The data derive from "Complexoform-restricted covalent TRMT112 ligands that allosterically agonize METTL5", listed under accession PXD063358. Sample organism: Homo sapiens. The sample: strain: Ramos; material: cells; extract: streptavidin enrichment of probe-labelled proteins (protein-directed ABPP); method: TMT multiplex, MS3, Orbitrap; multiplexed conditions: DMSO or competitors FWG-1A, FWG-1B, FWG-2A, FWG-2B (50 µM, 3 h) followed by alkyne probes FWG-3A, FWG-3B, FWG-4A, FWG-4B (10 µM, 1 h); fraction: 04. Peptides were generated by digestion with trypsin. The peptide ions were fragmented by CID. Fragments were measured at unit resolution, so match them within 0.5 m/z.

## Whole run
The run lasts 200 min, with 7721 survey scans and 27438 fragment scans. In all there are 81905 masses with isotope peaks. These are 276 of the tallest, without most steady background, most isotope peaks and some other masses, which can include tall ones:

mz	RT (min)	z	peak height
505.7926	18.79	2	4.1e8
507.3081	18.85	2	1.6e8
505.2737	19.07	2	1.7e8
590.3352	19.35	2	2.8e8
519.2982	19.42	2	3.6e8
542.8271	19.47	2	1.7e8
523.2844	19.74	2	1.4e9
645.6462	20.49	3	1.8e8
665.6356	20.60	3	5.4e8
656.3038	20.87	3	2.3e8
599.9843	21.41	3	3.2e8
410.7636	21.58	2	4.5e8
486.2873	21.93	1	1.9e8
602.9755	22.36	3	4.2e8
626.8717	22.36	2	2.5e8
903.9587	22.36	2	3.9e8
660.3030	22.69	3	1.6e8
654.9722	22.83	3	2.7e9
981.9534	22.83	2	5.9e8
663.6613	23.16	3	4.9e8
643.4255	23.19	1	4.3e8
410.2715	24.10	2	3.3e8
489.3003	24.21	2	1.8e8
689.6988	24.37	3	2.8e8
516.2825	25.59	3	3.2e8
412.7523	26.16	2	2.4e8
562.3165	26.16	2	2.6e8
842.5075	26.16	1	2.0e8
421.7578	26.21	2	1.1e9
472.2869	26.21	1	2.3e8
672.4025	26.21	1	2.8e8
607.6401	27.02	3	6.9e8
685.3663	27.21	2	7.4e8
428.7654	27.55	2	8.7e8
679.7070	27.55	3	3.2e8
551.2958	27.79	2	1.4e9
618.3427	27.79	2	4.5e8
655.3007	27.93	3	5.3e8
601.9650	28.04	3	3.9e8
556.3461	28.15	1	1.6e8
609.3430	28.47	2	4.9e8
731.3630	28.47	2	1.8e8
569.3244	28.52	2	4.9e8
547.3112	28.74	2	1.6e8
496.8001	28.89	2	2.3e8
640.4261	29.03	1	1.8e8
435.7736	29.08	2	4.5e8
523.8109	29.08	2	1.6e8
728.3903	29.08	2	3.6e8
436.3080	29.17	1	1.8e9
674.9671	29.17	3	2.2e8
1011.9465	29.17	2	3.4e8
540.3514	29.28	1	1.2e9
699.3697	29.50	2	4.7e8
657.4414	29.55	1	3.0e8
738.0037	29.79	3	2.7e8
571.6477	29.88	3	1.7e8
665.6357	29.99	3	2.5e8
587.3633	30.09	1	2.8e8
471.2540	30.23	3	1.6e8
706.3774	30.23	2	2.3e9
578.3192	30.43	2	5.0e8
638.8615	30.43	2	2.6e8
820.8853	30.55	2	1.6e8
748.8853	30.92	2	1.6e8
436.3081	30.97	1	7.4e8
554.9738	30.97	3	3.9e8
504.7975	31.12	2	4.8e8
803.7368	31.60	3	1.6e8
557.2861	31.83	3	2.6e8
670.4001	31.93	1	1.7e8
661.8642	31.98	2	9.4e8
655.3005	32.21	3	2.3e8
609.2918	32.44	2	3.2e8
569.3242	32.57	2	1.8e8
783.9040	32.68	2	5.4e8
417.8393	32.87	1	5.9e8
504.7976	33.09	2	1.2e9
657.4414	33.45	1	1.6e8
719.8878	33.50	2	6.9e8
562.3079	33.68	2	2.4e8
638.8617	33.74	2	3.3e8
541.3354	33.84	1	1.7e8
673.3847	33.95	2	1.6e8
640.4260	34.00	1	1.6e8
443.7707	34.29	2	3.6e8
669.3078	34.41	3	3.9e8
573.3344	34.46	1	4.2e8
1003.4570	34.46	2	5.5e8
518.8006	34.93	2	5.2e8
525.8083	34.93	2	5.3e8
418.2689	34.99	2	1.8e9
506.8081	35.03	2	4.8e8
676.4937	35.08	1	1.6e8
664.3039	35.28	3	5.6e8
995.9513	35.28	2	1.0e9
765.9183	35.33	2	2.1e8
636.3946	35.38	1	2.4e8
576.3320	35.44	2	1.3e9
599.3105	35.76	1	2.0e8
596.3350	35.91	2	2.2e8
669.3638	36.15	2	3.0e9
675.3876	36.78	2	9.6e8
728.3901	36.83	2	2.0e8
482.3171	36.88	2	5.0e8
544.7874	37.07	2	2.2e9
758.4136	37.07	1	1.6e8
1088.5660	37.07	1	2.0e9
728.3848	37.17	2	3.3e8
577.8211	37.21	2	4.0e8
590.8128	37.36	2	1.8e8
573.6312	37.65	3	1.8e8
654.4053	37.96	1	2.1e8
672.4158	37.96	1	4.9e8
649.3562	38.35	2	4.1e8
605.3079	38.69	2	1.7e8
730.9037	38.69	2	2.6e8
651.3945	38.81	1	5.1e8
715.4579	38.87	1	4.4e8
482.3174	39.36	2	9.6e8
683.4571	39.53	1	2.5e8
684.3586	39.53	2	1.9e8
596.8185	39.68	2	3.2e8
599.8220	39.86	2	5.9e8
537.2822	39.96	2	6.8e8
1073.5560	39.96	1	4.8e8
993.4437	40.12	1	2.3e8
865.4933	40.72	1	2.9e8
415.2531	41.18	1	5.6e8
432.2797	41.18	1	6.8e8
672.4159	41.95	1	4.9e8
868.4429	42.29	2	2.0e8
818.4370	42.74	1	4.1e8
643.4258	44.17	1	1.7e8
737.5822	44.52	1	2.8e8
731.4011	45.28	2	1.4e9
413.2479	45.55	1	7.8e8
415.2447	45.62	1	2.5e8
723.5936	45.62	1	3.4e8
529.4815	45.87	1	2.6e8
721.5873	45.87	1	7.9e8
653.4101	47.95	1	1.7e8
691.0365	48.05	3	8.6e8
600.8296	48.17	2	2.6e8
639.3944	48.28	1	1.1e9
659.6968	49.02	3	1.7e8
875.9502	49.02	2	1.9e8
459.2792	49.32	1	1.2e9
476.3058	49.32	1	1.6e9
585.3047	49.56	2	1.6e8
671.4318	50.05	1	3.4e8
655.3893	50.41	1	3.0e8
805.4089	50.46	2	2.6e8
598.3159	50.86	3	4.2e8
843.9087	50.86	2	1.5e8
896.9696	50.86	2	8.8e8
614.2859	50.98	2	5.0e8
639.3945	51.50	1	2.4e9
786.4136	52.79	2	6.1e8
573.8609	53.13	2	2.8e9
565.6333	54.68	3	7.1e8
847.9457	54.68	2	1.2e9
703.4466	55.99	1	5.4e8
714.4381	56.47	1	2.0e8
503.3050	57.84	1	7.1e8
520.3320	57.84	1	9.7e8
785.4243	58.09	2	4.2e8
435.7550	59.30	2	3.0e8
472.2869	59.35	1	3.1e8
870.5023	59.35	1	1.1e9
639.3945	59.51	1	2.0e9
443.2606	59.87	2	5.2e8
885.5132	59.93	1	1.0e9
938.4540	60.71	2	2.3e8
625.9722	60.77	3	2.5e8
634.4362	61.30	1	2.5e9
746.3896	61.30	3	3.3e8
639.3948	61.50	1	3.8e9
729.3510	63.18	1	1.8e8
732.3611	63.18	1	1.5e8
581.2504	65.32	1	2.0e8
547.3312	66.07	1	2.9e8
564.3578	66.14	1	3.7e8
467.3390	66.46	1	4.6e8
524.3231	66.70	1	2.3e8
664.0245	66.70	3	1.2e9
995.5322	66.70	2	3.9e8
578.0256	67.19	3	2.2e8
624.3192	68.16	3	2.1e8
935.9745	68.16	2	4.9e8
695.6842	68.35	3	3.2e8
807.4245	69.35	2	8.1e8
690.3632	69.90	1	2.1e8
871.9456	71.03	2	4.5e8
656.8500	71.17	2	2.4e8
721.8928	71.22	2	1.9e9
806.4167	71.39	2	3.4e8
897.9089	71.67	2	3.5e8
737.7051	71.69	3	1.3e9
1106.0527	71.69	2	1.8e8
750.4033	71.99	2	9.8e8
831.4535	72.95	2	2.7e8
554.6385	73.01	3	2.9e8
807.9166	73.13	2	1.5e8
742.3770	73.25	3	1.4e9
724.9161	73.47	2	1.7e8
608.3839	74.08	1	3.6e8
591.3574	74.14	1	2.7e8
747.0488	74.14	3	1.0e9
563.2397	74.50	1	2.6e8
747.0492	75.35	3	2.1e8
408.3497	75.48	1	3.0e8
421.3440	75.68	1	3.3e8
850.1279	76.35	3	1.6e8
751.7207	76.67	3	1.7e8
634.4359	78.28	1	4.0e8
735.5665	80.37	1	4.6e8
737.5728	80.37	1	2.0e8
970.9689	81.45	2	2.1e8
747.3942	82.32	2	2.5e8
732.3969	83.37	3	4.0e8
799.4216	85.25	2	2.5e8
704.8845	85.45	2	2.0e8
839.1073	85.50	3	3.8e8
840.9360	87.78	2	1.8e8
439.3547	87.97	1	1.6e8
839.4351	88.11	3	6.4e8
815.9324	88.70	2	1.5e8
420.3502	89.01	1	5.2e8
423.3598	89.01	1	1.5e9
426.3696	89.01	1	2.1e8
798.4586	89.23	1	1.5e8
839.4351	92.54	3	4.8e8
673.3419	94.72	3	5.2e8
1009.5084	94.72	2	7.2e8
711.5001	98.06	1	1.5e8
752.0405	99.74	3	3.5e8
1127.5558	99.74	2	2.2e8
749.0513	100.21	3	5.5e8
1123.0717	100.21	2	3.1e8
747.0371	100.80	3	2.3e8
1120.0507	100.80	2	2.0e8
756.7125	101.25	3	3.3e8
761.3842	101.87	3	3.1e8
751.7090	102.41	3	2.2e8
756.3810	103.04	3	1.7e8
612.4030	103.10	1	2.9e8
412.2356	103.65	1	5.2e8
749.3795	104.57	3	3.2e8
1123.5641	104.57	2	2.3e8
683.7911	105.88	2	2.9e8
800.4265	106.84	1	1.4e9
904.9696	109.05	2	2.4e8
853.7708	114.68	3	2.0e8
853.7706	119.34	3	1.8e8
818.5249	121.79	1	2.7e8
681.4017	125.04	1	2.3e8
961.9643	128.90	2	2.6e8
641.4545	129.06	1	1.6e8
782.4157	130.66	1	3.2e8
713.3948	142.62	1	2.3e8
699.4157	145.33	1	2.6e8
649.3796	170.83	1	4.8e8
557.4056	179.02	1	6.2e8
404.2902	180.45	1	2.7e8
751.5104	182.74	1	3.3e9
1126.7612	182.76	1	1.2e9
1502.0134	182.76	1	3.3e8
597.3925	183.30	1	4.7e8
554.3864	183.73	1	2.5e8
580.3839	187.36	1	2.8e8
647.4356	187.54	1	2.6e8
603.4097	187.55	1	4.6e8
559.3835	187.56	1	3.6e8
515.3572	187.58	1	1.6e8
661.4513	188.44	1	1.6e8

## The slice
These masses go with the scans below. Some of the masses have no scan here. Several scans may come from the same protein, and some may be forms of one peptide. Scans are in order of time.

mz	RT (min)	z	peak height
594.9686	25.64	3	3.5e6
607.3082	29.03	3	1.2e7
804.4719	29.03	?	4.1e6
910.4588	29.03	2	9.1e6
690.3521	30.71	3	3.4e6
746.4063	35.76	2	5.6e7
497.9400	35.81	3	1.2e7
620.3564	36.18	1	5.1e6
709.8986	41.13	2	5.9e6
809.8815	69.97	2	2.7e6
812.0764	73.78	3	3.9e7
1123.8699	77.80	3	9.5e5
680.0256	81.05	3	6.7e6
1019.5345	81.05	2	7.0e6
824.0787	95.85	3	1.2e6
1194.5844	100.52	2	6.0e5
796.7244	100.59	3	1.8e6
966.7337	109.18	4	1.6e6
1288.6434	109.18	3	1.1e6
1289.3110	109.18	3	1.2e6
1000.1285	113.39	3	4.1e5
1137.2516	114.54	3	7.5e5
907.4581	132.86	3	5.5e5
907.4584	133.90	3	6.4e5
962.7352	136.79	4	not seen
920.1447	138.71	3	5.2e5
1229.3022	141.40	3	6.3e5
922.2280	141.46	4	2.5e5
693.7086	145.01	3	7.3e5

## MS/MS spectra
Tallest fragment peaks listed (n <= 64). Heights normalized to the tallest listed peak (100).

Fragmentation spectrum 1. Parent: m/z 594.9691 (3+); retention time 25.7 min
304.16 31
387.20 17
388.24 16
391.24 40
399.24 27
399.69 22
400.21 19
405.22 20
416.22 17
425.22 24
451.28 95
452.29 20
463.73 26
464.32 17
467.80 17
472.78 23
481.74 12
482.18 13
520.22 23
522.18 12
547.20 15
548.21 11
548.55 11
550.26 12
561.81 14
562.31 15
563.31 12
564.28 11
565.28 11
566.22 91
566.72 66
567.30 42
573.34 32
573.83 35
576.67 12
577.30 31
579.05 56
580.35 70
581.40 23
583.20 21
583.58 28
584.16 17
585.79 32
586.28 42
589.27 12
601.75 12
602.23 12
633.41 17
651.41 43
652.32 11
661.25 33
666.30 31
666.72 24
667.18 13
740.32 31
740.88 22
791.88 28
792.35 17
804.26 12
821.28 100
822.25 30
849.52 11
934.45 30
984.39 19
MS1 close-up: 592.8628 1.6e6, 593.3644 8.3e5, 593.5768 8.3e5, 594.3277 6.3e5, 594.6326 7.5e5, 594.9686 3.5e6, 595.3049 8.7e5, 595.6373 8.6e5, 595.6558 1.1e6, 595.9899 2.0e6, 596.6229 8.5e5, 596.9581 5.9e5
Candidate: SIK(tmtpro)DTIC(cam)NQDER, probability 0.99
Source protein: Coronin-1C (CORO1C, Q9ULV4)
Matched peaks: 304.16 [y2], 425.22 [b5++], 467.80 [y7++], 481.74 [b6++], 547.20 [y4], 561.81 [b7++], 566.22 [y11+++], 589.27 [parent-H2O+++], 633.41 [b3], 661.25 [y5], 740.32 [b10++], 791.88 [y10++], 821.28 [y6], 822.25 [y6 isotope], 849.52 [b5], 934.45 [y7]

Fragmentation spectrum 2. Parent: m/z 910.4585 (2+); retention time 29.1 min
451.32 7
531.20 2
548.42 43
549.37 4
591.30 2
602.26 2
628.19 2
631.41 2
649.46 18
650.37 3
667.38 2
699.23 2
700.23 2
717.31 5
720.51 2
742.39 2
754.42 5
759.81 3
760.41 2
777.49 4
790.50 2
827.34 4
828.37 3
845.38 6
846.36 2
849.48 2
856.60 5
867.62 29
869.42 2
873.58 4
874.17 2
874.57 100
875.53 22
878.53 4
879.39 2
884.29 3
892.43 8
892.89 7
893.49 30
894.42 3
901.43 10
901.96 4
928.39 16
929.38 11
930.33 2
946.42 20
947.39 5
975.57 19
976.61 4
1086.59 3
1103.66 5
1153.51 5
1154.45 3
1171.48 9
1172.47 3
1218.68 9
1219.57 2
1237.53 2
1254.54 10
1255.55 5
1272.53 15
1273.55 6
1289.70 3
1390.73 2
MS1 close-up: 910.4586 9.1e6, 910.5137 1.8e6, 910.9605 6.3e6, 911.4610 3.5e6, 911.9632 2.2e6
Candidate: WDQTADQTPGATPK(tmtpro), probability 0.99
Source protein: Splicing factor 3B subunit 1 (SF3B1, O75533)
Matched peaks: 451.32 [y1], 531.20 [b4], 548.42 [y2], 549.37 [y2 isotope], 602.26 [b5], 631.41 [y3-H2O], 649.46 [y3], 650.37 [y3 isotope], 699.23 [b6-H2O], 717.31 [b6], 720.51 [y4], 777.49 [y5], 827.34 [b7-H2O], 845.38 [b7], 846.36 [b7 isotope], 856.60 [y6-H2O], 874.57 [y6], 875.53 [y6 isotope], 901.43 [parent-H2O++], 928.39 [b8-H2O], 946.42 [b8], 947.39 [b8 isotope], 975.57 [y7], 976.61 [y7 isotope], 1086.59 [y8-NH3], 1103.66 [y8], 1153.51 [b11-H2O], 1171.48 [b11], 1172.47 [b11 isotope], 1218.68 [y9], 1219.57 [y9 isotope], 1254.54 [b12-H2O], 1272.53 [b12], 1273.55 [b12 isotope], 1289.70 [y10], 1390.73 [y11]

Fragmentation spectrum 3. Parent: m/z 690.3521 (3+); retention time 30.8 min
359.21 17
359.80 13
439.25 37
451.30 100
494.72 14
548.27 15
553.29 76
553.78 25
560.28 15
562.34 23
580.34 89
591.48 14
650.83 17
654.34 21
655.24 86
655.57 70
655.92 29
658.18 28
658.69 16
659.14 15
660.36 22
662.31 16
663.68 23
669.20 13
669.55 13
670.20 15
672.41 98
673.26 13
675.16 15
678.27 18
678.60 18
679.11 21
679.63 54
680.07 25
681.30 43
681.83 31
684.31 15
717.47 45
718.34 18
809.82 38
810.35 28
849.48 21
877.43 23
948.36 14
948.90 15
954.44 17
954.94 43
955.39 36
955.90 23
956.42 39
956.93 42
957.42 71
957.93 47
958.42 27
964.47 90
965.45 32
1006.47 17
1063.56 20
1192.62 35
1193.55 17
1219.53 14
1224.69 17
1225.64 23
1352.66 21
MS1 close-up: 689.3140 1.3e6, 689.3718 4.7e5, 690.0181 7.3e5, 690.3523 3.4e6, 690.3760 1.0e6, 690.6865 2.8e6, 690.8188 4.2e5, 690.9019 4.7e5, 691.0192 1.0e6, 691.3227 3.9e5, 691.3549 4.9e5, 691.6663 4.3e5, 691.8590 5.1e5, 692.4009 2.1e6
Candidate: (tmtpro)-ENSTLDVEC(cam)HEK(tmtpro), probability 0.99
Source protein: Spindle assembly abnormal protein 6 homolog (SASS6, Q6UVJ0)
Matched peaks: 359.21 [y3++], 451.30 [y1], 548.27 [b2], 553.29 [y6++], 562.34 [y2-H2O], 580.34 [y2], 684.31 [parent-H2O+++], 717.47 [y3], 809.82 [b11++], 849.48 [b5], 877.43 [y4], 964.47 [b6], 965.45 [b6 isotope], 1006.47 [y5], 1063.56 [b7], 1192.62 [b8], 1193.55 [b8 isotope], 1352.66 [b9]

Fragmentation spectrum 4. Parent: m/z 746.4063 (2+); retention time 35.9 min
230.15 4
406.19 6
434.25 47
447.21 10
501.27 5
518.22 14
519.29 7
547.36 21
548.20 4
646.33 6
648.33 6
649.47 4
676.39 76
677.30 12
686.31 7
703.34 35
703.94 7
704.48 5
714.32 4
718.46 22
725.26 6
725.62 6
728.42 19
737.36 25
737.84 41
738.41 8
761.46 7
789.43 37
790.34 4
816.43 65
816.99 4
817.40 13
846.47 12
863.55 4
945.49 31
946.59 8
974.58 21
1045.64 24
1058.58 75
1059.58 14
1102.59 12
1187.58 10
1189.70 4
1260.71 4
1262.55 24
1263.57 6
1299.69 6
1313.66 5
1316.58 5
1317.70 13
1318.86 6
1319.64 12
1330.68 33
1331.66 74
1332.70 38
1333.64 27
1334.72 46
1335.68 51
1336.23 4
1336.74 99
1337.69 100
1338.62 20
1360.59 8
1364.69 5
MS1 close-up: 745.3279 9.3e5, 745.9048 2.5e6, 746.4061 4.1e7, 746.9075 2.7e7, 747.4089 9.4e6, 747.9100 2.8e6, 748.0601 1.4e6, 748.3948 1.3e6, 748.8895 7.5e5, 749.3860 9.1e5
Candidate: (tmtpro)-ELEIGQAGSQR, probability 0.99
Source protein: Condensin complex subunit 1 (NCAPD2, Q15021)
Matched peaks: 406.19 [a1], 434.25 [b1], 447.21 [y4], 501.27 [y5-NH3], 518.22 [y5], 547.36 [b2], 548.20 [b2 isotope], 646.33 [y6], 648.33 [a3], 676.39 [b3], 677.30 [b3 isotope], 686.31 [y7-NH3], 703.34 [y7], 737.84 [parent-H2O++], 761.46 [a4], 789.43 [b4], 790.34 [b4 isotope], 816.43 [y8], 846.47 [b5], 945.49 [y9], 974.58 [b6], 1045.64 [b7], 1058.58 [y10], 1059.58 [y10 isotope], 1102.59 [b8], 1189.70 [b9], 1299.69 [b10-H2O], 1317.70 [b10], 1318.86 [b10 isotope]

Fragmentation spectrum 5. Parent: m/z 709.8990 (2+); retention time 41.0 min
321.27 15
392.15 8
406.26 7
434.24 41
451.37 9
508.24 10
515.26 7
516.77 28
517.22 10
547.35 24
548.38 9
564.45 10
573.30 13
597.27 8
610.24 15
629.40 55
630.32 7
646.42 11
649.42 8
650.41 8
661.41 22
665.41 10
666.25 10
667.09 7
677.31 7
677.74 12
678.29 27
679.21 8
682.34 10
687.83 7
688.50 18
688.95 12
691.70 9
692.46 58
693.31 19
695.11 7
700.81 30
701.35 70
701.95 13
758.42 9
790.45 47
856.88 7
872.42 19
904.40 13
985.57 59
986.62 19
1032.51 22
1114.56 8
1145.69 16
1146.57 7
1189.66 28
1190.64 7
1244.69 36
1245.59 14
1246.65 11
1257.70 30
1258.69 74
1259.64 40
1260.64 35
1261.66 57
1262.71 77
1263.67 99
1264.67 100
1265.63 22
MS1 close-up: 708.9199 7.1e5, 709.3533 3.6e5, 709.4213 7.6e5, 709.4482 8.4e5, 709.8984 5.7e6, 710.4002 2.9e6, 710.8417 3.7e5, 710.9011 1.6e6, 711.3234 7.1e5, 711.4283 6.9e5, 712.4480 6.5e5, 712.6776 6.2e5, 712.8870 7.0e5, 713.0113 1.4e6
Candidate: (tmtpro)-ELNENQLVR, probability 0.99
Source protein: Spindle assembly abnormal protein 6 homolog (SASS6, Q6UVJ0)
Matched peaks: 406.26 [a1], 434.24 [b1], 515.26 [y4], 547.35 [b2], 548.38 [b2 isotope], 629.40 [y5], 630.32 [y5 isotope], 661.41 [b3], 700.81 [parent-H2O++], 758.42 [y6], 790.45 [b4], 872.42 [y7], 904.40 [b5], 985.57 [y8], 986.62 [y8 isotope], 1032.51 [b6], 1145.69 [b7], 1146.57 [b7 isotope], 1244.69 [b8], 1245.59 [b8 isotope]

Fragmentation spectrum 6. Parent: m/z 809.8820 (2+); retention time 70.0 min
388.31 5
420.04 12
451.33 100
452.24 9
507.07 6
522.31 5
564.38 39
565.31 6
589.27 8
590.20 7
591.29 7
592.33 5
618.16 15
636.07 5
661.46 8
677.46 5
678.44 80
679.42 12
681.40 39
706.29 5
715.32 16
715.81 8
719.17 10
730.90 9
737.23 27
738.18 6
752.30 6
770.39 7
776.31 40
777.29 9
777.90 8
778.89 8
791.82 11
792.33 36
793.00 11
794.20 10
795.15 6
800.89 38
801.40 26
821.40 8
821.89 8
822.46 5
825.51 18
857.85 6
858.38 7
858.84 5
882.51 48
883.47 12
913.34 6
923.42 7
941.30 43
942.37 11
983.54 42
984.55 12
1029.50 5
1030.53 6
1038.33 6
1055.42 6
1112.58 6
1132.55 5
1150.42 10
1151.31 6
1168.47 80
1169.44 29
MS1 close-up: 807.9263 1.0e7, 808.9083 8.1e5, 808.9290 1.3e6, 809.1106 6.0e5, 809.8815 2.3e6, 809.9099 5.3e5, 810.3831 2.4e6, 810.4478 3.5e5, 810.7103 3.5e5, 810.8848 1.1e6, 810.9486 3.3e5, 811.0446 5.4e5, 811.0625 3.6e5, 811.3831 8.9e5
Candidate: (ac)-M(ox)DDSETGFNLK(tmtpro), probability 0.99
Source protein: Ceramide-1-phosphate transfer protein (CPTP, Q5TA50)
Matched peaks: 420.04 [b3], 451.33 [y1], 452.24 [y1 isotope], 507.07 [b4], 564.38 [y2], 565.31 [y2 isotope], 618.16 [b5-H2O], 636.07 [b5], 661.46 [y3-NH3], 678.44 [y3], 679.42 [y3 isotope], 715.32 [y10++], 719.17 [b6-H2O], 737.23 [b6], 738.18 [b6 isotope], 776.31 [b7-H2O], 777.29 [b7-H2O isotope], 800.89 [parent-H2O++], 825.51 [y4], 882.51 [y5], 883.47 [y5 isotope], 913.34 [a8], 923.42 [b8-H2O], 941.30 [b8], 942.37 [b8 isotope], 983.54 [y6], 984.55 [y6 isotope], 1038.33 [b9-NH3], 1055.42 [b9], 1112.58 [y7], 1150.42 [b10-H2O], 1168.47 [b10], 1169.44 [b10 isotope]

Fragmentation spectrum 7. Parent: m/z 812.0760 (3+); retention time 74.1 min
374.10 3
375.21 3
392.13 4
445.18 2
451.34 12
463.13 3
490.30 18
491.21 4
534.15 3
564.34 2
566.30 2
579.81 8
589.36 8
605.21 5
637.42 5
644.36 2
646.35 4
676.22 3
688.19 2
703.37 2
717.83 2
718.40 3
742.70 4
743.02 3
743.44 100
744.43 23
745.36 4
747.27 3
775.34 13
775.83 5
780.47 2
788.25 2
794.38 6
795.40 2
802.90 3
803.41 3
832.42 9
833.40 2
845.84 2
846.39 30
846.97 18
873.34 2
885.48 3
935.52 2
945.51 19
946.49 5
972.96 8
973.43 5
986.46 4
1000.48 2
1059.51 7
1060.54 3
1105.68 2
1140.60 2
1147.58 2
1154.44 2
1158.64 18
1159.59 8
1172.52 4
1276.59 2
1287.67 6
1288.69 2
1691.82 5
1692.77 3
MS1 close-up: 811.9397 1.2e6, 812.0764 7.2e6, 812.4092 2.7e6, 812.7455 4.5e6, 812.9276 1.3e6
Candidate: (tmtpro)-GQVGGEINVEM(ox)DAAPGVDLSR, probability 0.99
Source protein: Keratin, type I cytoskeletal 17 (KRT17, Q04695) (or a close relative), a common contaminant
Matched peaks: 490.30 [y4 or b2], 579.81 [b9++], 644.36 [b10++], 703.37 [b5], 717.83 [b11++], 743.44 [y7], 744.43 [y7 isotope], 775.34 [b12++], 832.42 [b6], 833.40 [b6 isotope], 846.39 [b14++], 885.48 [y9], 945.51 [b7], 946.49 [b7 isotope], 1000.48 [y10], 1059.51 [b8], 1060.54 [b8 isotope], 1140.60 [b9-H2O], 1147.58 [y11], 1158.64 [b9], 1159.59 [b9 isotope], 1276.59 [y12], 1287.67 [b10], 1288.69 [b10 isotope], 1691.82 [b14], 1692.77 [b14 isotope]

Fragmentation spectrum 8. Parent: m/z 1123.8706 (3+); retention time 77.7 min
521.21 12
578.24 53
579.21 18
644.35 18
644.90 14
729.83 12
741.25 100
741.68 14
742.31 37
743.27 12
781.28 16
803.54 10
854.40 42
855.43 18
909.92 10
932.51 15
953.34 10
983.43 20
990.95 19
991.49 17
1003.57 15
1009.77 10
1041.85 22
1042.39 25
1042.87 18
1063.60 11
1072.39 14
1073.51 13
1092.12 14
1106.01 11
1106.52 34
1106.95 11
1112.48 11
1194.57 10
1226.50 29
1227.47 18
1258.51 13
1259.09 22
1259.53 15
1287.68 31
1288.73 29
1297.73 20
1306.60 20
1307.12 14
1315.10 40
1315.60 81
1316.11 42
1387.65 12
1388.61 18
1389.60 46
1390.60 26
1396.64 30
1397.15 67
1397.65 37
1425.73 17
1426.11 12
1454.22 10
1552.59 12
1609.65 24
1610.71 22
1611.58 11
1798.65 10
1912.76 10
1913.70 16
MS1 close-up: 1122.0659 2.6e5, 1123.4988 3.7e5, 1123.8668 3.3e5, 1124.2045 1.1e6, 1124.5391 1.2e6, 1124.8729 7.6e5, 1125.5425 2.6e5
Candidate: K(tmtpro)AALDEAQGVGLDSTGYYDQEIYGGSDSR, probability 0.99
Source protein: Splicing factor 3B subunit 1 (SF3B1, O75533)
Matched peaks: 521.21 [y5], 578.24 [y6], 579.21 [y6 isotope], 644.35 [b10++], 741.25 [y7], 803.54 [b5], 854.40 [y8], 855.43 [y8 isotope], 909.92 [b16++], 932.51 [b6], 983.43 [y9], 990.95 [b17++], 1003.57 [b7], 1042.39 [y19++], 1063.60 [b18-H2O++], 1072.39 [b18++], 1194.57 [b20++], 1226.50 [y11], 1227.47 [y11 isotope], 1259.09 [b21++], 1287.68 [b10], 1288.73 [b10 isotope], 1306.60 [b22-NH3++ or b22-H2O++], 1315.60 [b22++], 1387.65 [b23-H2O++], 1389.60 [y12], 1390.60 [y12 isotope], 1397.15 [b23++], 1552.59 [y13], 1609.65 [y14], 1610.71 [y14 isotope], 1912.76 [y17]

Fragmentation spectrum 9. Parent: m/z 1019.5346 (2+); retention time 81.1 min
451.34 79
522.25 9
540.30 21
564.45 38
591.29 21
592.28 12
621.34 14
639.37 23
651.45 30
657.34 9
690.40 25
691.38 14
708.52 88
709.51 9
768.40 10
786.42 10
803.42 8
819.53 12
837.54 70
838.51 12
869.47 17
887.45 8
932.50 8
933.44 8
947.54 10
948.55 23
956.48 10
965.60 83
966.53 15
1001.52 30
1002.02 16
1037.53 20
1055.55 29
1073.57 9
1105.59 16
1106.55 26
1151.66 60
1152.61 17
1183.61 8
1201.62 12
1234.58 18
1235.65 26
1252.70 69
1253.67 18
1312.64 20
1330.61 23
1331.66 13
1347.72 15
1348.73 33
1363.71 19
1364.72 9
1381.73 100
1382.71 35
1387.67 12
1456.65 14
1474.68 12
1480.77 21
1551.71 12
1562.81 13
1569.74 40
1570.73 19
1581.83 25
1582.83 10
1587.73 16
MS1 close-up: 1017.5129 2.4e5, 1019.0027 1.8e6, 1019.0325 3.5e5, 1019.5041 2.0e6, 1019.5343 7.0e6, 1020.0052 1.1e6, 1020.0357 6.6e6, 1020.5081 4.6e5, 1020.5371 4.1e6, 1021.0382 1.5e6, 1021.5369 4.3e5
Candidate: EEVVTVETWQEGSLK(tmtpro), probability 0.99
Source protein: Glutathione S-transferase P (GSTP1, P09211)
Matched peaks: 451.34 [y1], 540.30 [b5-H2O], 564.45 [y2], 639.37 [b6-H2O], 651.45 [y3], 657.34 [b6], 708.52 [y4], 709.51 [y4 isotope], 768.40 [b7-H2O], 786.42 [b7], 819.53 [y5-H2O], 837.54 [y5], 838.51 [y5 isotope], 869.47 [b8-H2O], 887.45 [b8], 947.54 [y6-H2O], 948.55 [y6-NH3], 965.60 [y6], 966.53 [y6 isotope], 1055.55 [b9-H2O], 1073.57 [b9], 1151.66 [y7], 1152.61 [y7 isotope], 1183.61 [b10-H2O], 1201.62 [b10], 1235.65 [y8-NH3], 1252.70 [y8], 1253.67 [y8 isotope], 1312.64 [b11-H2O], 1330.61 [b11], 1331.66 [b11 isotope], 1363.71 [y9-H2O], 1381.73 [y9], 1382.71 [y9 isotope], 1387.67 [b12], 1456.65 [b13-H2O], 1474.68 [b13], 1480.77 [y10], 1569.74 [b14-H2O], 1581.83 [y11], 1582.83 [y11 isotope], 1587.73 [b14]

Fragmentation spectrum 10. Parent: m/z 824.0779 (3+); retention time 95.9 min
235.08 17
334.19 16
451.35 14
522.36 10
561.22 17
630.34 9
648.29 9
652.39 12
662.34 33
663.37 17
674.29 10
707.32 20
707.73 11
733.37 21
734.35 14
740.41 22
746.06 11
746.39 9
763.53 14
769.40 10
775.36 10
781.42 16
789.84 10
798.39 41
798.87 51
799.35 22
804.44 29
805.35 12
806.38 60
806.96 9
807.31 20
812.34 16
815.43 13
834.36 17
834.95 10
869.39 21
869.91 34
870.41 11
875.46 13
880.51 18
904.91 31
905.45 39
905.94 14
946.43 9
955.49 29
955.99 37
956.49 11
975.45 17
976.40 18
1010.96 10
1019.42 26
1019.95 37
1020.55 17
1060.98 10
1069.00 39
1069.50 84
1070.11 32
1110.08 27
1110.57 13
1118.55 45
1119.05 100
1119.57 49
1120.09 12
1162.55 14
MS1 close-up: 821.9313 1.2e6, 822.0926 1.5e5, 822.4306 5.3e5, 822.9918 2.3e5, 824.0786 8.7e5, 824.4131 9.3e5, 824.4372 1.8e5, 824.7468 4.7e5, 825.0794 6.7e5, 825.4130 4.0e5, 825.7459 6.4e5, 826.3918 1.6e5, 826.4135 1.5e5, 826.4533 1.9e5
Candidate: (tmtpro)-TFVEVDENGTQAAAATGAVVSE, probability 0.90
Source protein: Serpin B12 (SERPINB12, Q96P63)
Matched peaks: 235.08 [y2], 334.19 [y3], 561.22 [y6], 652.39 [b3], 662.34 [y7], 663.37 [y7 isotope], 733.37 [y8], 781.42 [b4], 798.87 [b12++], 804.44 [y9], 805.35 [y9 isotope], 869.91 [b14++], 875.46 [y10], 880.51 [b5], 904.91 [b15++], 946.43 [y11], 955.49 [b16++], 1019.95 [b18++], 1069.50 [b19++], 1119.05 [b20++], 1162.55 [b21++]

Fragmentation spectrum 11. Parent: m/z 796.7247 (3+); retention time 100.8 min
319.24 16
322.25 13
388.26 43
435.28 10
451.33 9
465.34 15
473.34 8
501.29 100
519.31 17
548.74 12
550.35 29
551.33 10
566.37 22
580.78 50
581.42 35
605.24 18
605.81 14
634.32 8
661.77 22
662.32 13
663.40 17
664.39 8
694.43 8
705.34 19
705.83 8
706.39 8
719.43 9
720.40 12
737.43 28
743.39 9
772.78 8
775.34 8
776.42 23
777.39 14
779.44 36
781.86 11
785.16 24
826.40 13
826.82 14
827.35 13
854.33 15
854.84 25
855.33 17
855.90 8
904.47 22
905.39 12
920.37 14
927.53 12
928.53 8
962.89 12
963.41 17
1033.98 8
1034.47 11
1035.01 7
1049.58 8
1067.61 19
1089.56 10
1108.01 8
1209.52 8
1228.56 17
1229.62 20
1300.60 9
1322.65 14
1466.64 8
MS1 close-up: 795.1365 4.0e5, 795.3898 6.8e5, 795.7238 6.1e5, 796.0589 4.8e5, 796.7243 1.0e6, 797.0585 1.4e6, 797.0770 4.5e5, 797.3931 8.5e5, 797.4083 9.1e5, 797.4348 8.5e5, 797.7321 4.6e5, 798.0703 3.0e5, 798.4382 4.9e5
Candidate: (tmtpro)-EAEAAQGQAGDETYLDIFR, probability 0.99
Source protein: Arf-GAP with coiled-coil, ANK repeat and PH domain-containing protein 1 (ACAP1, Q15027)
Matched peaks: 322.25 [y2], 435.28 [y3], 550.35 [y4], 551.33 [y4 isotope], 580.78 [b9++], 605.81 [y10-H2O++], 634.32 [b3], 663.40 [y5], 664.39 [y5 isotope], 705.34 [b4], 776.42 [b5], 777.39 [b5 isotope], 781.86 [b13++], 826.40 [y6], 904.47 [b6], 905.39 [b6 isotope], 927.53 [y7], 928.53 [y7 isotope], 1034.47 [b17++], 1089.56 [b8], 1108.01 [b18++], 1228.56 [y10], 1466.64 [y13-H2O]

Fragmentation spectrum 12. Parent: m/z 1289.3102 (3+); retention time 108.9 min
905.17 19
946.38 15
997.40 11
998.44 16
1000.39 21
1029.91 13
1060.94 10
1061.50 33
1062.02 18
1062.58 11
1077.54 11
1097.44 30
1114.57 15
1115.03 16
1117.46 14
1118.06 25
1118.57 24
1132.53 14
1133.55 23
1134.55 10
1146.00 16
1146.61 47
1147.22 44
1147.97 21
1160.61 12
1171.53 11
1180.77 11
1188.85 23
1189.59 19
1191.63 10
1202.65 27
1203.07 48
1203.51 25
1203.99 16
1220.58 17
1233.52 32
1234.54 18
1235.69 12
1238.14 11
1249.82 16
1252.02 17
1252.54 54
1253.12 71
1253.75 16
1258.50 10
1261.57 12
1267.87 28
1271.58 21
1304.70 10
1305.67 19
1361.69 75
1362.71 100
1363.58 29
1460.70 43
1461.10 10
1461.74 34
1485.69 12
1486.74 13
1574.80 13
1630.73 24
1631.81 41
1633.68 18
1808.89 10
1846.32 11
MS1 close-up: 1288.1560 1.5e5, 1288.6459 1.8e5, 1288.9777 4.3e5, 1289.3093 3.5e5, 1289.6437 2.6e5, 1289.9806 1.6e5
Candidate: (tmtpro)-EK(tmtpro)NTSSETTM(ox)EEELGLVGATADDTEAELIR isolated at M+2, probability 0.90
Source protein: Condensin complex subunit 1 (NCAPD2, Q15021)
Matched peaks: 946.38 [y8], 1060.94 [b13++], 1061.50 [y9], 1114.57 [y10-H2O], 1117.46 [b14++], 1132.53 [y10], 1146.00 [b15++], 1203.07 [b16++], 1233.52 [y11], 1234.54 [y11 isotope], 1252.54 [b17++], 1304.70 [y12], 1361.69 [y13], 1460.70 [y14], 1485.69 [b8], 1486.74 [b8 isotope], 1630.73 [y16]

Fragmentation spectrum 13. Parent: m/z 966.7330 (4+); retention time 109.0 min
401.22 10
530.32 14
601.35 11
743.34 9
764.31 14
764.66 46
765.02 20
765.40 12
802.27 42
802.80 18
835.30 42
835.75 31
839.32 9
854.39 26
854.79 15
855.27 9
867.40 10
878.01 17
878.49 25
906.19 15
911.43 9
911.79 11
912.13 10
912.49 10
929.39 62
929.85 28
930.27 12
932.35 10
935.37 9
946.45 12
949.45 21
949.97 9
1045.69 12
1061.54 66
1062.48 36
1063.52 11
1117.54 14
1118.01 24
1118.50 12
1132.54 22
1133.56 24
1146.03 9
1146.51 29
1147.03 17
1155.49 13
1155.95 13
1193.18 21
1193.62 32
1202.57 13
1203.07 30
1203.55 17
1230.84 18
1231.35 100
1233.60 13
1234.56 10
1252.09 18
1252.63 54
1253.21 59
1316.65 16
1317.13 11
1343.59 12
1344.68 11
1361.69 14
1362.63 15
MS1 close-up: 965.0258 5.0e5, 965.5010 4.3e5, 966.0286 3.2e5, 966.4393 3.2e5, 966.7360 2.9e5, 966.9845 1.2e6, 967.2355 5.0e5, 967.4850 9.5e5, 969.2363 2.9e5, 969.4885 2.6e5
Candidate: (tmtpro)-EK(tmtpro)NTSSETTM(ox)EEELGLVGATADDTEAELIR, probability 0.90
Source protein: Condensin complex subunit 1 (NCAPD2, Q15021)
Matched peaks: 401.22 [y3], 530.32 [y4], 601.35 [y5], 743.34 [b8++], 867.40 [b10++], 946.45 [y8], 1061.54 [y9], 1062.48 [y9 isotope], 1117.54 [b14++], 1132.54 [y10], 1146.51 [b15++], 1193.62 [b16-H2O++], 1203.07 [b16++], 1233.60 [y11], 1234.56 [y11 isotope], 1252.63 [b17++], 1316.65 [b19++], 1343.59 [y13-H2O], 1344.68 [y13-H2O isotope], 1361.69 [y13], 1362.63 [y13 isotope]

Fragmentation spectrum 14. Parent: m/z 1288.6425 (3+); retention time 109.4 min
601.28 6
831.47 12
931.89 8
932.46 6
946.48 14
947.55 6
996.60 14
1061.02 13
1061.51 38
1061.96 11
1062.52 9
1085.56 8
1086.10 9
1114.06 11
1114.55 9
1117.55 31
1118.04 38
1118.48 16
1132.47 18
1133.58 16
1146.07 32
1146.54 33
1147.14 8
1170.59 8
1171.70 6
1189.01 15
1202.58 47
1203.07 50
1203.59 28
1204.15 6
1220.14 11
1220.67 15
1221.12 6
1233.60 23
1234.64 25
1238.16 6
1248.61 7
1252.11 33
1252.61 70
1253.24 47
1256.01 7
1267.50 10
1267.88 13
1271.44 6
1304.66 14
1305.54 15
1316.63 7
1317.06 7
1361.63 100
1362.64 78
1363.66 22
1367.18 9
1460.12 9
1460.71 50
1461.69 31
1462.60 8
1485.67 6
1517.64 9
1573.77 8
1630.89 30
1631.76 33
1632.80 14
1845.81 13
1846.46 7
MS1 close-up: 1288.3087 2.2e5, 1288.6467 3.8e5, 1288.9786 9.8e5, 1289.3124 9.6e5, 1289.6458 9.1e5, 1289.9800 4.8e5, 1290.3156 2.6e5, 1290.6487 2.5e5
Same neutral mass as scan 13, in a different charge state and at about the same time. Shared peaks include scan 13's b17++, b19++, y5, y8, y9, y10, y11 and y13.
Candidate: (tmtpro)-EK(tmtpro)NTSSETTM(ox)EEELGLVGATADDTEAELIR, probability 0.99
Source protein: Condensin complex subunit 1 (NCAPD2, Q15021)
Matched peaks: 601.28 [y5], 831.47 [y7], 931.89 [b11++], 946.48 [y8], 947.55 [y8 isotope], 996.60 [b12++], 1061.02 [b13++], 1061.51 [y9], 1114.55 [y10-H2O], 1118.04 [b14++], 1132.47 [y10], 1133.58 [y10 isotope], 1146.54 [b15++], 1203.07 [b16++], 1233.60 [y11], 1252.61 [b17++], 1304.66 [y12], 1305.54 [y24++], 1316.63 [b19++], 1361.63 [y13], 1362.64 [y13 isotope], 1367.18 [b20++], 1460.12 [b22++], 1460.71 [y14], 1461.69 [y14 isotope], 1485.67 [b8], 1517.64 [b23++], 1573.77 [y15], 1630.89 [y16], 1845.81 [b29++ or b11-NH3]

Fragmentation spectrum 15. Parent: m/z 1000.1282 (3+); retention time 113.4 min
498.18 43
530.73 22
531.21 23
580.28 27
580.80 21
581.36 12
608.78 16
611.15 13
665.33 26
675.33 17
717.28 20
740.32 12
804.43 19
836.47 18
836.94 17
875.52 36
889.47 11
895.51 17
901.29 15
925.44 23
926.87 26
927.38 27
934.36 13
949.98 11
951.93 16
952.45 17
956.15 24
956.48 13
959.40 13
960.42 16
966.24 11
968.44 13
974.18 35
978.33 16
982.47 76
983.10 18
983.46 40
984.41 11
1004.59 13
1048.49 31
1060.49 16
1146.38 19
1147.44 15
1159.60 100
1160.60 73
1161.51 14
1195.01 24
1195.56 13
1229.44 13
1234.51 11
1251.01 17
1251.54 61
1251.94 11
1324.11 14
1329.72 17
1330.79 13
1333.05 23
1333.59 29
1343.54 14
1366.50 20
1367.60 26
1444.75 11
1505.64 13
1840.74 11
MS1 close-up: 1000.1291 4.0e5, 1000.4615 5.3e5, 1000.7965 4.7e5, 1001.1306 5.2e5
Candidate: (tmtpro)-AALDEAQGVGLDSTGYYDQEIYGGSD, probability 0.99
Source protein: Splicing factor 3B subunit 1 (SF3B1, O75533)
Matched peaks: 498.18 [y5], 611.15 [y6], 675.33 [b4], 740.32 [y7], 804.43 [b5], 836.47 [b15-H2O++], 875.52 [b6], 926.87 [b16++], 1060.49 [b8], 1146.38 [y10], 1147.44 [y10 isotope], 1159.60 [b9], 1160.60 [b9 isotope], 1195.01 [b20++], 1251.54 [b21++], 1329.72 [b11], 1330.79 [b11 isotope], 1366.50 [y12], 1444.75 [b12]

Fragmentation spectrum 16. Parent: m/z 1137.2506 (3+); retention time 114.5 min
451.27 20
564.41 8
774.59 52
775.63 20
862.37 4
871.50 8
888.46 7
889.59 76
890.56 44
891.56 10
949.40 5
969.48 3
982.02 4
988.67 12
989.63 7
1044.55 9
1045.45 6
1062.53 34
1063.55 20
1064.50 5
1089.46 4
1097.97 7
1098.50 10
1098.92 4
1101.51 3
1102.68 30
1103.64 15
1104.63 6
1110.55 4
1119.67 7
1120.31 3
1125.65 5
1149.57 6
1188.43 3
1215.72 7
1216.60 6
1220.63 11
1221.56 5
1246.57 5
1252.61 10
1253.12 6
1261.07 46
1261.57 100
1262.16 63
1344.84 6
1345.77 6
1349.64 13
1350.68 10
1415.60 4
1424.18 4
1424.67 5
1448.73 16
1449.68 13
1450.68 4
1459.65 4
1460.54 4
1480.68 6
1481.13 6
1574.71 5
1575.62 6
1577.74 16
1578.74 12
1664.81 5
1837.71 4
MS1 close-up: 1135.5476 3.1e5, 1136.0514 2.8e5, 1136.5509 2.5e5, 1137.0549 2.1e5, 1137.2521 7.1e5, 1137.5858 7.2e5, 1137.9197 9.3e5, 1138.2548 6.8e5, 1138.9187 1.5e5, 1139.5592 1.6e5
Candidate: (tmtpro)-AEDNQSISAEVESGDTQELNVDPLLK(tmtpro), probability 0.99
Source protein: Isoform 3 of Ligand-dependent corepressor (LCOR, Q96JN0-3)
Matched peaks: 451.27 [y1], 564.41 [y2], 774.59 [y4], 775.63 [y4 isotope], 862.37 [b5], 871.50 [y5-H2O], 889.59 [y5], 890.56 [y5 isotope], 949.40 [b6], 969.48 [b16++], 982.02 [y15++], 988.67 [y6], 989.63 [y6 isotope], 1044.55 [b7-H2O], 1062.53 [b7], 1063.55 [b7 isotope], 1098.50 [b18++], 1102.68 [y7], 1103.64 [y7 isotope], 1149.57 [b8], 1215.72 [y8], 1216.60 [y8 isotope], 1220.63 [b9], 1221.56 [b9 isotope], 1261.57 [b21++], 1344.84 [y9], 1349.64 [b10], 1350.68 [b10 isotope], 1448.73 [b11], 1449.68 [b11 isotope], 1577.74 [b12], 1578.74 [b12 isotope], 1664.81 [b13]

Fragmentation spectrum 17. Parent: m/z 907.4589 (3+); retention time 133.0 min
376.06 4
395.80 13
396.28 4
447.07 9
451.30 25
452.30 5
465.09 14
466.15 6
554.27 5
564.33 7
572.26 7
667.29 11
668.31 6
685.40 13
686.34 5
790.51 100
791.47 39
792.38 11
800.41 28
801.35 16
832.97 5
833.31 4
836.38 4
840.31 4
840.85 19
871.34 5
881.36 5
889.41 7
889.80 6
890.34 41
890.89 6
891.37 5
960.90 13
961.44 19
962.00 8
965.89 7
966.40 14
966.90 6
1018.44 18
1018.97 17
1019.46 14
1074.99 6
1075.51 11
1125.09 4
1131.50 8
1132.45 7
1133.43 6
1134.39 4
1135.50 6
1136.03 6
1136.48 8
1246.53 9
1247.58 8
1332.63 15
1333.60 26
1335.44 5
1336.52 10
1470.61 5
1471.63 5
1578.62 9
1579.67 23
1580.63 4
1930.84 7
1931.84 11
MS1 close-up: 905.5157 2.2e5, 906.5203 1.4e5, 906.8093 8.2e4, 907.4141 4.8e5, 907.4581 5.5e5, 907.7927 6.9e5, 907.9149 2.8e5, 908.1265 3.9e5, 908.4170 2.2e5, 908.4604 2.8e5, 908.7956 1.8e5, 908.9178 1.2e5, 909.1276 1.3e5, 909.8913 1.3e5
Candidate: TAAASAVLDPEEEWEAM(ox)LPELK(tmtpro), probability 0.90
Source protein: Condensin complex subunit 1 (NCAPD2, Q15021)
Matched peaks: 395.80 [y4++], 451.30 [y1], 554.27 [b7-H2O], 564.33 [y2], 572.26 [b7], 667.29 [b8-H2O], 668.31 [b8-H2O isotope], 685.40 [b8], 686.34 [b8 isotope], 790.51 [y4], 791.47 [y4 isotope], 800.41 [b9 or b15++], 961.44 [y13++], 966.40 [b18++], 1018.44 [y14++], 1075.51 [y15++], 1135.50 [b21++], 1470.61 [b14], 1471.63 [b14 isotope], 1930.84 [b18]

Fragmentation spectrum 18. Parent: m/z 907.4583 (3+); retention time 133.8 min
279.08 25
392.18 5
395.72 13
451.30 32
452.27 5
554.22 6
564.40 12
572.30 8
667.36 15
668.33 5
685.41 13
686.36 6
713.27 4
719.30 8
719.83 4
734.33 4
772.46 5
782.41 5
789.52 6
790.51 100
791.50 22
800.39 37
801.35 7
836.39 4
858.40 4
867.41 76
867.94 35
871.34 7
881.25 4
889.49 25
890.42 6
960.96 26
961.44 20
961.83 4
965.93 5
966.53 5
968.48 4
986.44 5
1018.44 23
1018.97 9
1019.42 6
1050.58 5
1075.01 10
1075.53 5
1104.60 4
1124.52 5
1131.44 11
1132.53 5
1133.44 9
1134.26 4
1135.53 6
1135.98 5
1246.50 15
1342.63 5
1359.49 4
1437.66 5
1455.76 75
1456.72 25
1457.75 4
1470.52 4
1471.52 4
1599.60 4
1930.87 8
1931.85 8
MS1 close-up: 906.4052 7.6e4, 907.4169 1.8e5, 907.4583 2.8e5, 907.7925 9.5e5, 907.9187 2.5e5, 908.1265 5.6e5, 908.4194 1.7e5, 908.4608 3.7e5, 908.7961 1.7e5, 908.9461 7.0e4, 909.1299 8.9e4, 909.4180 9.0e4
The same precursor as scan 17. Shared peaks include that scan's b18++, b21++, y1, y2, y4, y4++, y13++ and y14++.
Candidate: TAAASAVLDPEEEWEAM(ox)LPELK(tmtpro), probability 0.99
Source protein: Condensin complex subunit 1 (NCAPD2, Q15021)
Matched peaks: 395.72 [y4++], 451.30 [y1], 554.22 [b7-H2O], 564.40 [y2], 572.30 [b7], 667.36 [b8-H2O], 668.33 [b8-H2O isotope], 685.41 [b8], 686.36 [b8 isotope], 719.30 [y9++], 782.41 [b9-H2O], 790.51 [y4], 791.50 [y4 isotope], 800.39 [b9 or b15++], 960.96 [y13++], 965.93 [b18++], 1018.44 [y14++], 1050.58 [y6], 1075.01 [y15++], 1104.60 [y7-NH3], 1124.52 [y16++], 1135.53 [b21++], 1599.60 [b15], 1930.87 [b18], 1931.85 [b18 isotope]

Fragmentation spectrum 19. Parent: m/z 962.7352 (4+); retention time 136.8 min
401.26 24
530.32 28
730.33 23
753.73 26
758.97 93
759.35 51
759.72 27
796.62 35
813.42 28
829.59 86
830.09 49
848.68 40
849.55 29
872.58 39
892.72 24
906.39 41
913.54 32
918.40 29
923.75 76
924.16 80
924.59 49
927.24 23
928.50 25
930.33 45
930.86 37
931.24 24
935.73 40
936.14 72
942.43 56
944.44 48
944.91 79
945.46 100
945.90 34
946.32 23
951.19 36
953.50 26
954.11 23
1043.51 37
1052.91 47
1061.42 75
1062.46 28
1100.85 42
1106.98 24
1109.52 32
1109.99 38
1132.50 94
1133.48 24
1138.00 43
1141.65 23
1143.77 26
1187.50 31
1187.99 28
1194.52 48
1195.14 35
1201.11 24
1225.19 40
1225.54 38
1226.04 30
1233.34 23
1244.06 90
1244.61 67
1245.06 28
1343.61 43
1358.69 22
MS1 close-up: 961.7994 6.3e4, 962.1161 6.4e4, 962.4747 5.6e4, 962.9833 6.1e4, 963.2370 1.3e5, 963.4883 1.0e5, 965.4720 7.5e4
Against scan 13, the neutral mass is about 15.99 Da lighter. The peaks in common include that scan's y3, y4, y9 and y10. Shifted by that mass, divided by the ion's charge: scan 13's b14++ to 1109.52.
Candidate: (tmtpro)-EK(tmtpro)NTSSETTMEEELGLVGATADDTEAELIR, probability 0.90
Source protein: Condensin complex subunit 1 (NCAPD2, Q15021)
Matched peaks: 401.26 [y3], 530.32 [y4], 730.33 [y6], 813.42 [y7-H2O], 872.58 [y17++], 924.16 [b11++], 1061.42 [y9], 1062.46 [y9 isotope], 1109.52 [b14++], 1132.50 [y10], 1133.48 [y10 isotope], 1138.00 [b15++], 1194.52 [b16++], 1244.06 [b17++], 1358.69 [b20++]

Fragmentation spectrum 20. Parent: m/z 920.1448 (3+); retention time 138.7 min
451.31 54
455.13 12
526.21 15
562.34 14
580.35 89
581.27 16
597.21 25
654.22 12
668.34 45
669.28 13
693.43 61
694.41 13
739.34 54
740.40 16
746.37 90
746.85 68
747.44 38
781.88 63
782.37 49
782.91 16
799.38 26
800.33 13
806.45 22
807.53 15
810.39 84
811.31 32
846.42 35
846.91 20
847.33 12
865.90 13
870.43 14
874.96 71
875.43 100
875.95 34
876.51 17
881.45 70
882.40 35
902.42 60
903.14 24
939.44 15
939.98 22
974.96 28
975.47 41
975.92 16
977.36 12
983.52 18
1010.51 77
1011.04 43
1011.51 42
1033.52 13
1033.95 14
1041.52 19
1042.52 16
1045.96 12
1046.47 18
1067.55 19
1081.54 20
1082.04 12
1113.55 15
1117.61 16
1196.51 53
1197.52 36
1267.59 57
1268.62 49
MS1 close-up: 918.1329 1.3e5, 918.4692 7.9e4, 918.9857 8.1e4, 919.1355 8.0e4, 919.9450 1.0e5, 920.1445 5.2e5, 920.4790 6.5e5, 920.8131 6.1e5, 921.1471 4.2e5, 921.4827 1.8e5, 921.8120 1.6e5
Candidate: (ac)-AAAAGAAAAAAAEGEAPAEM(ox)GALLLEK(tmtpro), probability 0.99
Source protein: Histone-lysine N-methyltransferase EHMT2 (EHMT2, Q96KQ7)
Matched peaks: 451.31 [y1], 455.13 [b6], 526.21 [b7], 562.34 [y2-H2O], 580.35 [y2], 581.27 [y2 isotope], 597.21 [b8], 668.34 [b9], 669.28 [b9 isotope], 693.43 [y3], 694.41 [y3 isotope], 739.34 [b10], 740.40 [b10 isotope], 746.37 [y11++], 806.45 [y4], 807.53 [y4 isotope], 810.39 [b11], 811.31 [b11 isotope], 846.42 [y13++], 875.43 [y14++], 881.45 [b12], 882.40 [b12 isotope], 939.98 [y15++], 975.47 [y16++], 1010.51 [b13 or y17++], 1033.95 [b24++], 1045.96 [y18++], 1067.55 [b14], 1082.04 [y19++], 1196.51 [b15], 1197.52 [b15 isotope], 1267.59 [b16], 1268.62 [b16 isotope]

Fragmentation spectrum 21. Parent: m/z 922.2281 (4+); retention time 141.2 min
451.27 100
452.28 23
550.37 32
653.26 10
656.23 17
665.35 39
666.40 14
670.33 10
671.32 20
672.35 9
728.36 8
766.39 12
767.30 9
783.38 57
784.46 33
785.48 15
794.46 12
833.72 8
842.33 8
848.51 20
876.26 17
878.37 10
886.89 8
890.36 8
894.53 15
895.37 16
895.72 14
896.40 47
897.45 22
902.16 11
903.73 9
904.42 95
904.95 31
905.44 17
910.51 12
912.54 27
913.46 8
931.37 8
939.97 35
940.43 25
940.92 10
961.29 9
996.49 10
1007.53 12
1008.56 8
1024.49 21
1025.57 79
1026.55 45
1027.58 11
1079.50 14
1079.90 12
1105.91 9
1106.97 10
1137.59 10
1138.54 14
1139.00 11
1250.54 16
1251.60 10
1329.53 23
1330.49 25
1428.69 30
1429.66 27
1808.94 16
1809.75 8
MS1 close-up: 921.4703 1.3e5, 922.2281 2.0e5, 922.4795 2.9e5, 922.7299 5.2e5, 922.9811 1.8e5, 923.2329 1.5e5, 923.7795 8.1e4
Candidate: STLQQLLQLPQGEEEIPEQIANTETTEDVK(tmtpro), probability 0.90
Source protein: Condensin complex subunit 1 (NCAPD2, Q15021)
Matched peaks: 451.27 [y1], 452.28 [y1 isotope], 550.37 [y2], 653.26 [b6-H2O], 665.35 [y3], 666.40 [y3 isotope], 671.32 [b6], 672.35 [b6 isotope], 766.39 [b7-H2O], 783.38 [b14++], 794.46 [y4], 878.37 [y5-NH3], 894.53 [b8-H2O], 904.42 [b16++], 912.54 [b8], 913.46 [b8 isotope], 939.97 [y14++], 996.49 [y6], 1007.53 [b9-H2O], 1025.57 [b9], 1026.55 [b9 isotope], 1138.54 [b20++], 1250.54 [b11], 1251.60 [b11 isotope]

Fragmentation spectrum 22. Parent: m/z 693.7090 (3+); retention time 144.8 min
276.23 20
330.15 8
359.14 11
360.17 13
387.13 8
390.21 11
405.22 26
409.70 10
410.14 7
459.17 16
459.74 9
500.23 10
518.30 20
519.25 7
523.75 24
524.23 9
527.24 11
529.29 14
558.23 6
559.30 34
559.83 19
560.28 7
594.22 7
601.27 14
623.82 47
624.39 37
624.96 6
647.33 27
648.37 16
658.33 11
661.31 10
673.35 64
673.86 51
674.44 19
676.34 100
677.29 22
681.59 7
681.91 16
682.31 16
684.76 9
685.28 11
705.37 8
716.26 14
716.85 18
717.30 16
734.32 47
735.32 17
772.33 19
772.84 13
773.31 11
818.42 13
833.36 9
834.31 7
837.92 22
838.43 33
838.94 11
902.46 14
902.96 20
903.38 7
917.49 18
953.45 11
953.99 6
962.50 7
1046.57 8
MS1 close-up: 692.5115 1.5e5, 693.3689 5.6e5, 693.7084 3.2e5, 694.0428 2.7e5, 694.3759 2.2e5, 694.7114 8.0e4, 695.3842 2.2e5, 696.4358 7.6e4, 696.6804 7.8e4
Candidate: (tmtpro)-ASIELVEAEVSELETR, probability 0.99
Source protein: Arf-GAP with coiled-coil, ANK repeat and PH domain-containing protein 1 (ACAP1, Q15027)
Matched peaks: 276.23 [y2], 405.22 [y3], 518.30 [y4], 519.25 [y4 isotope], 559.30 [b8++], 623.82 [b9++], 647.33 [y5], 673.35 [b10++], 705.37 [b4], 716.85 [b11++], 734.32 [y6], 735.32 [y6 isotope], 818.42 [b5], 833.36 [y7], 838.43 [b13++], 902.96 [b14++], 917.49 [b6], 962.50 [y8], 1046.57 [b7]

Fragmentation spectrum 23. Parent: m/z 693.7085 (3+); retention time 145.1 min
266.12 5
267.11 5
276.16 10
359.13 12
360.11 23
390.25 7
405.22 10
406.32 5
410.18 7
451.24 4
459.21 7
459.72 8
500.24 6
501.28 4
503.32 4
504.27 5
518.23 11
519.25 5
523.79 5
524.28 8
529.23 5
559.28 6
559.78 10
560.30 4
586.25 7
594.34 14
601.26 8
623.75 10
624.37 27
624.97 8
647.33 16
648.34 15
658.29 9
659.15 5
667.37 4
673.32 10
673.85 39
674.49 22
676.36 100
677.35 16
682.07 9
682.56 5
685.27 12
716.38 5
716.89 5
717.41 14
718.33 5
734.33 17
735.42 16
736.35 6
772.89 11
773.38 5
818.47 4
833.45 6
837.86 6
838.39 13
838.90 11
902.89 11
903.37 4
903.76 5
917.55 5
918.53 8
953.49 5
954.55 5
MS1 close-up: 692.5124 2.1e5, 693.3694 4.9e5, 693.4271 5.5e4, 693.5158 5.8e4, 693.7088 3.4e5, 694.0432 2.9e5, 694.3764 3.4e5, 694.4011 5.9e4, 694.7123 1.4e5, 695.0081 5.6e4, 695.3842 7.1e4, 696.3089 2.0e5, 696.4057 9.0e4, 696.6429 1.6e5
The same precursor as scan 22 and at about the same time. Shared peaks include scan 22's b13++, b14++, y2, y3, y4, y5, y6 and y7.
Candidate: (tmtpro)-ASIELVEAEVSELETR, probability 0.90
Source protein: Arf-GAP with coiled-coil, ANK repeat and PH domain-containing protein 1 (ACAP1, Q15027)
Matched peaks: 276.16 [y2], 405.22 [y3], 500.24 [y4-H2O], 518.23 [y4], 559.78 [b8++], 623.75 [b9++], 647.33 [y5], 673.85 [b10++], 716.38 [y6-H2O], 716.89 [b11++], 734.33 [y6], 818.47 [b5], 833.45 [y7], 838.39 [b13++], 902.89 [b14++], 917.55 [b6]

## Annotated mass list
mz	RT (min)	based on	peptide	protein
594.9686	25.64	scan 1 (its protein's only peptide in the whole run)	SIK(tmtpro)DTIC(cam)NQDER	CORO1C (rests on one peptide)
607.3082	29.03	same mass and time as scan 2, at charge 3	WDQTADQTPGATPK(tmtpro)	SF3B1
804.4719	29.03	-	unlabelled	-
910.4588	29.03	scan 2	WDQTADQTPGATPK(tmtpro)	SF3B1
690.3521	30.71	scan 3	(tmtpro)-ENSTLDVEC(cam)HEK(tmtpro)	SASS6
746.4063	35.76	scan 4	(tmtpro)-ELEIGQAGSQR	NCAPD2
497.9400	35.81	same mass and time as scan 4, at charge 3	(tmtpro)-ELEIGQAGSQR	NCAPD2
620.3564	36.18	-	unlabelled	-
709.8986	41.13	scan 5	(tmtpro)-ELNENQLVR	SASS6
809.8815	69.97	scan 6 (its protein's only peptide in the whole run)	(ac)-M(ox)DDSETGFNLK(tmtpro)	CPTP (rests on one peptide)
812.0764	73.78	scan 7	(tmtpro)-GQVGGEINVEM(ox)DAAPGVDLSR	KRT17 (or a close relative), a contaminant
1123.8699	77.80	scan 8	K(tmtpro)AALDEAQGVGLDSTGYYDQEIYGGSDSR	SF3B1
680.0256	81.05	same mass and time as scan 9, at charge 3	EEVVTVETWQEGSLK(tmtpro)	GSTP1
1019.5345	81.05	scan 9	EEVVTVETWQEGSLK(tmtpro)	GSTP1
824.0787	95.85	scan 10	(tmtpro)-TFVEVDENGTQAAAATGAVVSE	SERPINB12
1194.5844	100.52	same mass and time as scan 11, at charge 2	(tmtpro)-EAEAAQGQAGDETYLDIFR	ACAP1
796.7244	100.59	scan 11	(tmtpro)-EAEAAQGQAGDETYLDIFR	ACAP1
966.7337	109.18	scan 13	(tmtpro)-EK(tmtpro)NTSSETTM(ox)EEELGLVGATADDTEAELIR	NCAPD2
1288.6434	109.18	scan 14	(tmtpro)-EK(tmtpro)NTSSETTM(ox)EEELGLVGATADDTEAELIR	NCAPD2
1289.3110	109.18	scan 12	(tmtpro)-EK(tmtpro)NTSSETTM(ox)EEELGLVGATADDTEAELIR isolated at M+2	NCAPD2
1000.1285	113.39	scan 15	(tmtpro)-AALDEAQGVGLDSTGYYDQEIYGGSD	SF3B1
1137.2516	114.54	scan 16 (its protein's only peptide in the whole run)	(tmtpro)-AEDNQSISAEVESGDTQELNVDPLLK(tmtpro)	LCOR (rests on one peptide)
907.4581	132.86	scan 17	TAAASAVLDPEEEWEAM(ox)LPELK(tmtpro)	NCAPD2
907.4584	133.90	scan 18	TAAASAVLDPEEEWEAM(ox)LPELK(tmtpro)	NCAPD2
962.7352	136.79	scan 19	(tmtpro)-EK(tmtpro)NTSSETTMEEELGLVGATADDTEAELIR	NCAPD2
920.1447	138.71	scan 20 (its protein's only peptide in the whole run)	(ac)-AAAAGAAAAAAAEGEAPAEM(ox)GALLLEK(tmtpro)	EHMT2 (rests on one peptide)
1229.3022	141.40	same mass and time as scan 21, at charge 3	STLQQLLQLPQGEEEIPEQIANTETTEDVK(tmtpro)	NCAPD2
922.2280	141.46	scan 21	STLQQLLQLPQGEEEIPEQIANTETTEDVK(tmtpro)	NCAPD2
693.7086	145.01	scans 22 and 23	(tmtpro)-ASIELVEAEVSELETR	ACAP1

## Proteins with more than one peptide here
- Scans 2, 8 and 15: 3 peptides of Splicing factor 3B subunit 1 (SF3B1, O75533). These scans cover residues 22-50 and 200-213 of its 1304 residues.
- Scans 3 and 5: 2 peptides of Spindle assembly abnormal protein 6 homolog (SASS6, Q6UVJ0). These scans cover residues 302-313 and 477-485 of its 657 residues.
- Scans 4, 12, 13, 14, 17, 18, 19 and 21: 4 peptides of Condensin complex subunit 1 (NCAPD2, Q15021). These scans cover residues 466-517, 968-997 and 1302-1312 of its 1401 residues.
- Scans 11, 22 and 23: 2 peptides of Arf-GAP with coiled-coil, ANK repeat and PH domain-containing protein 1 (ACAP1, Q15027). These scans cover residues 19-34 and 699-717 of its 740 residues.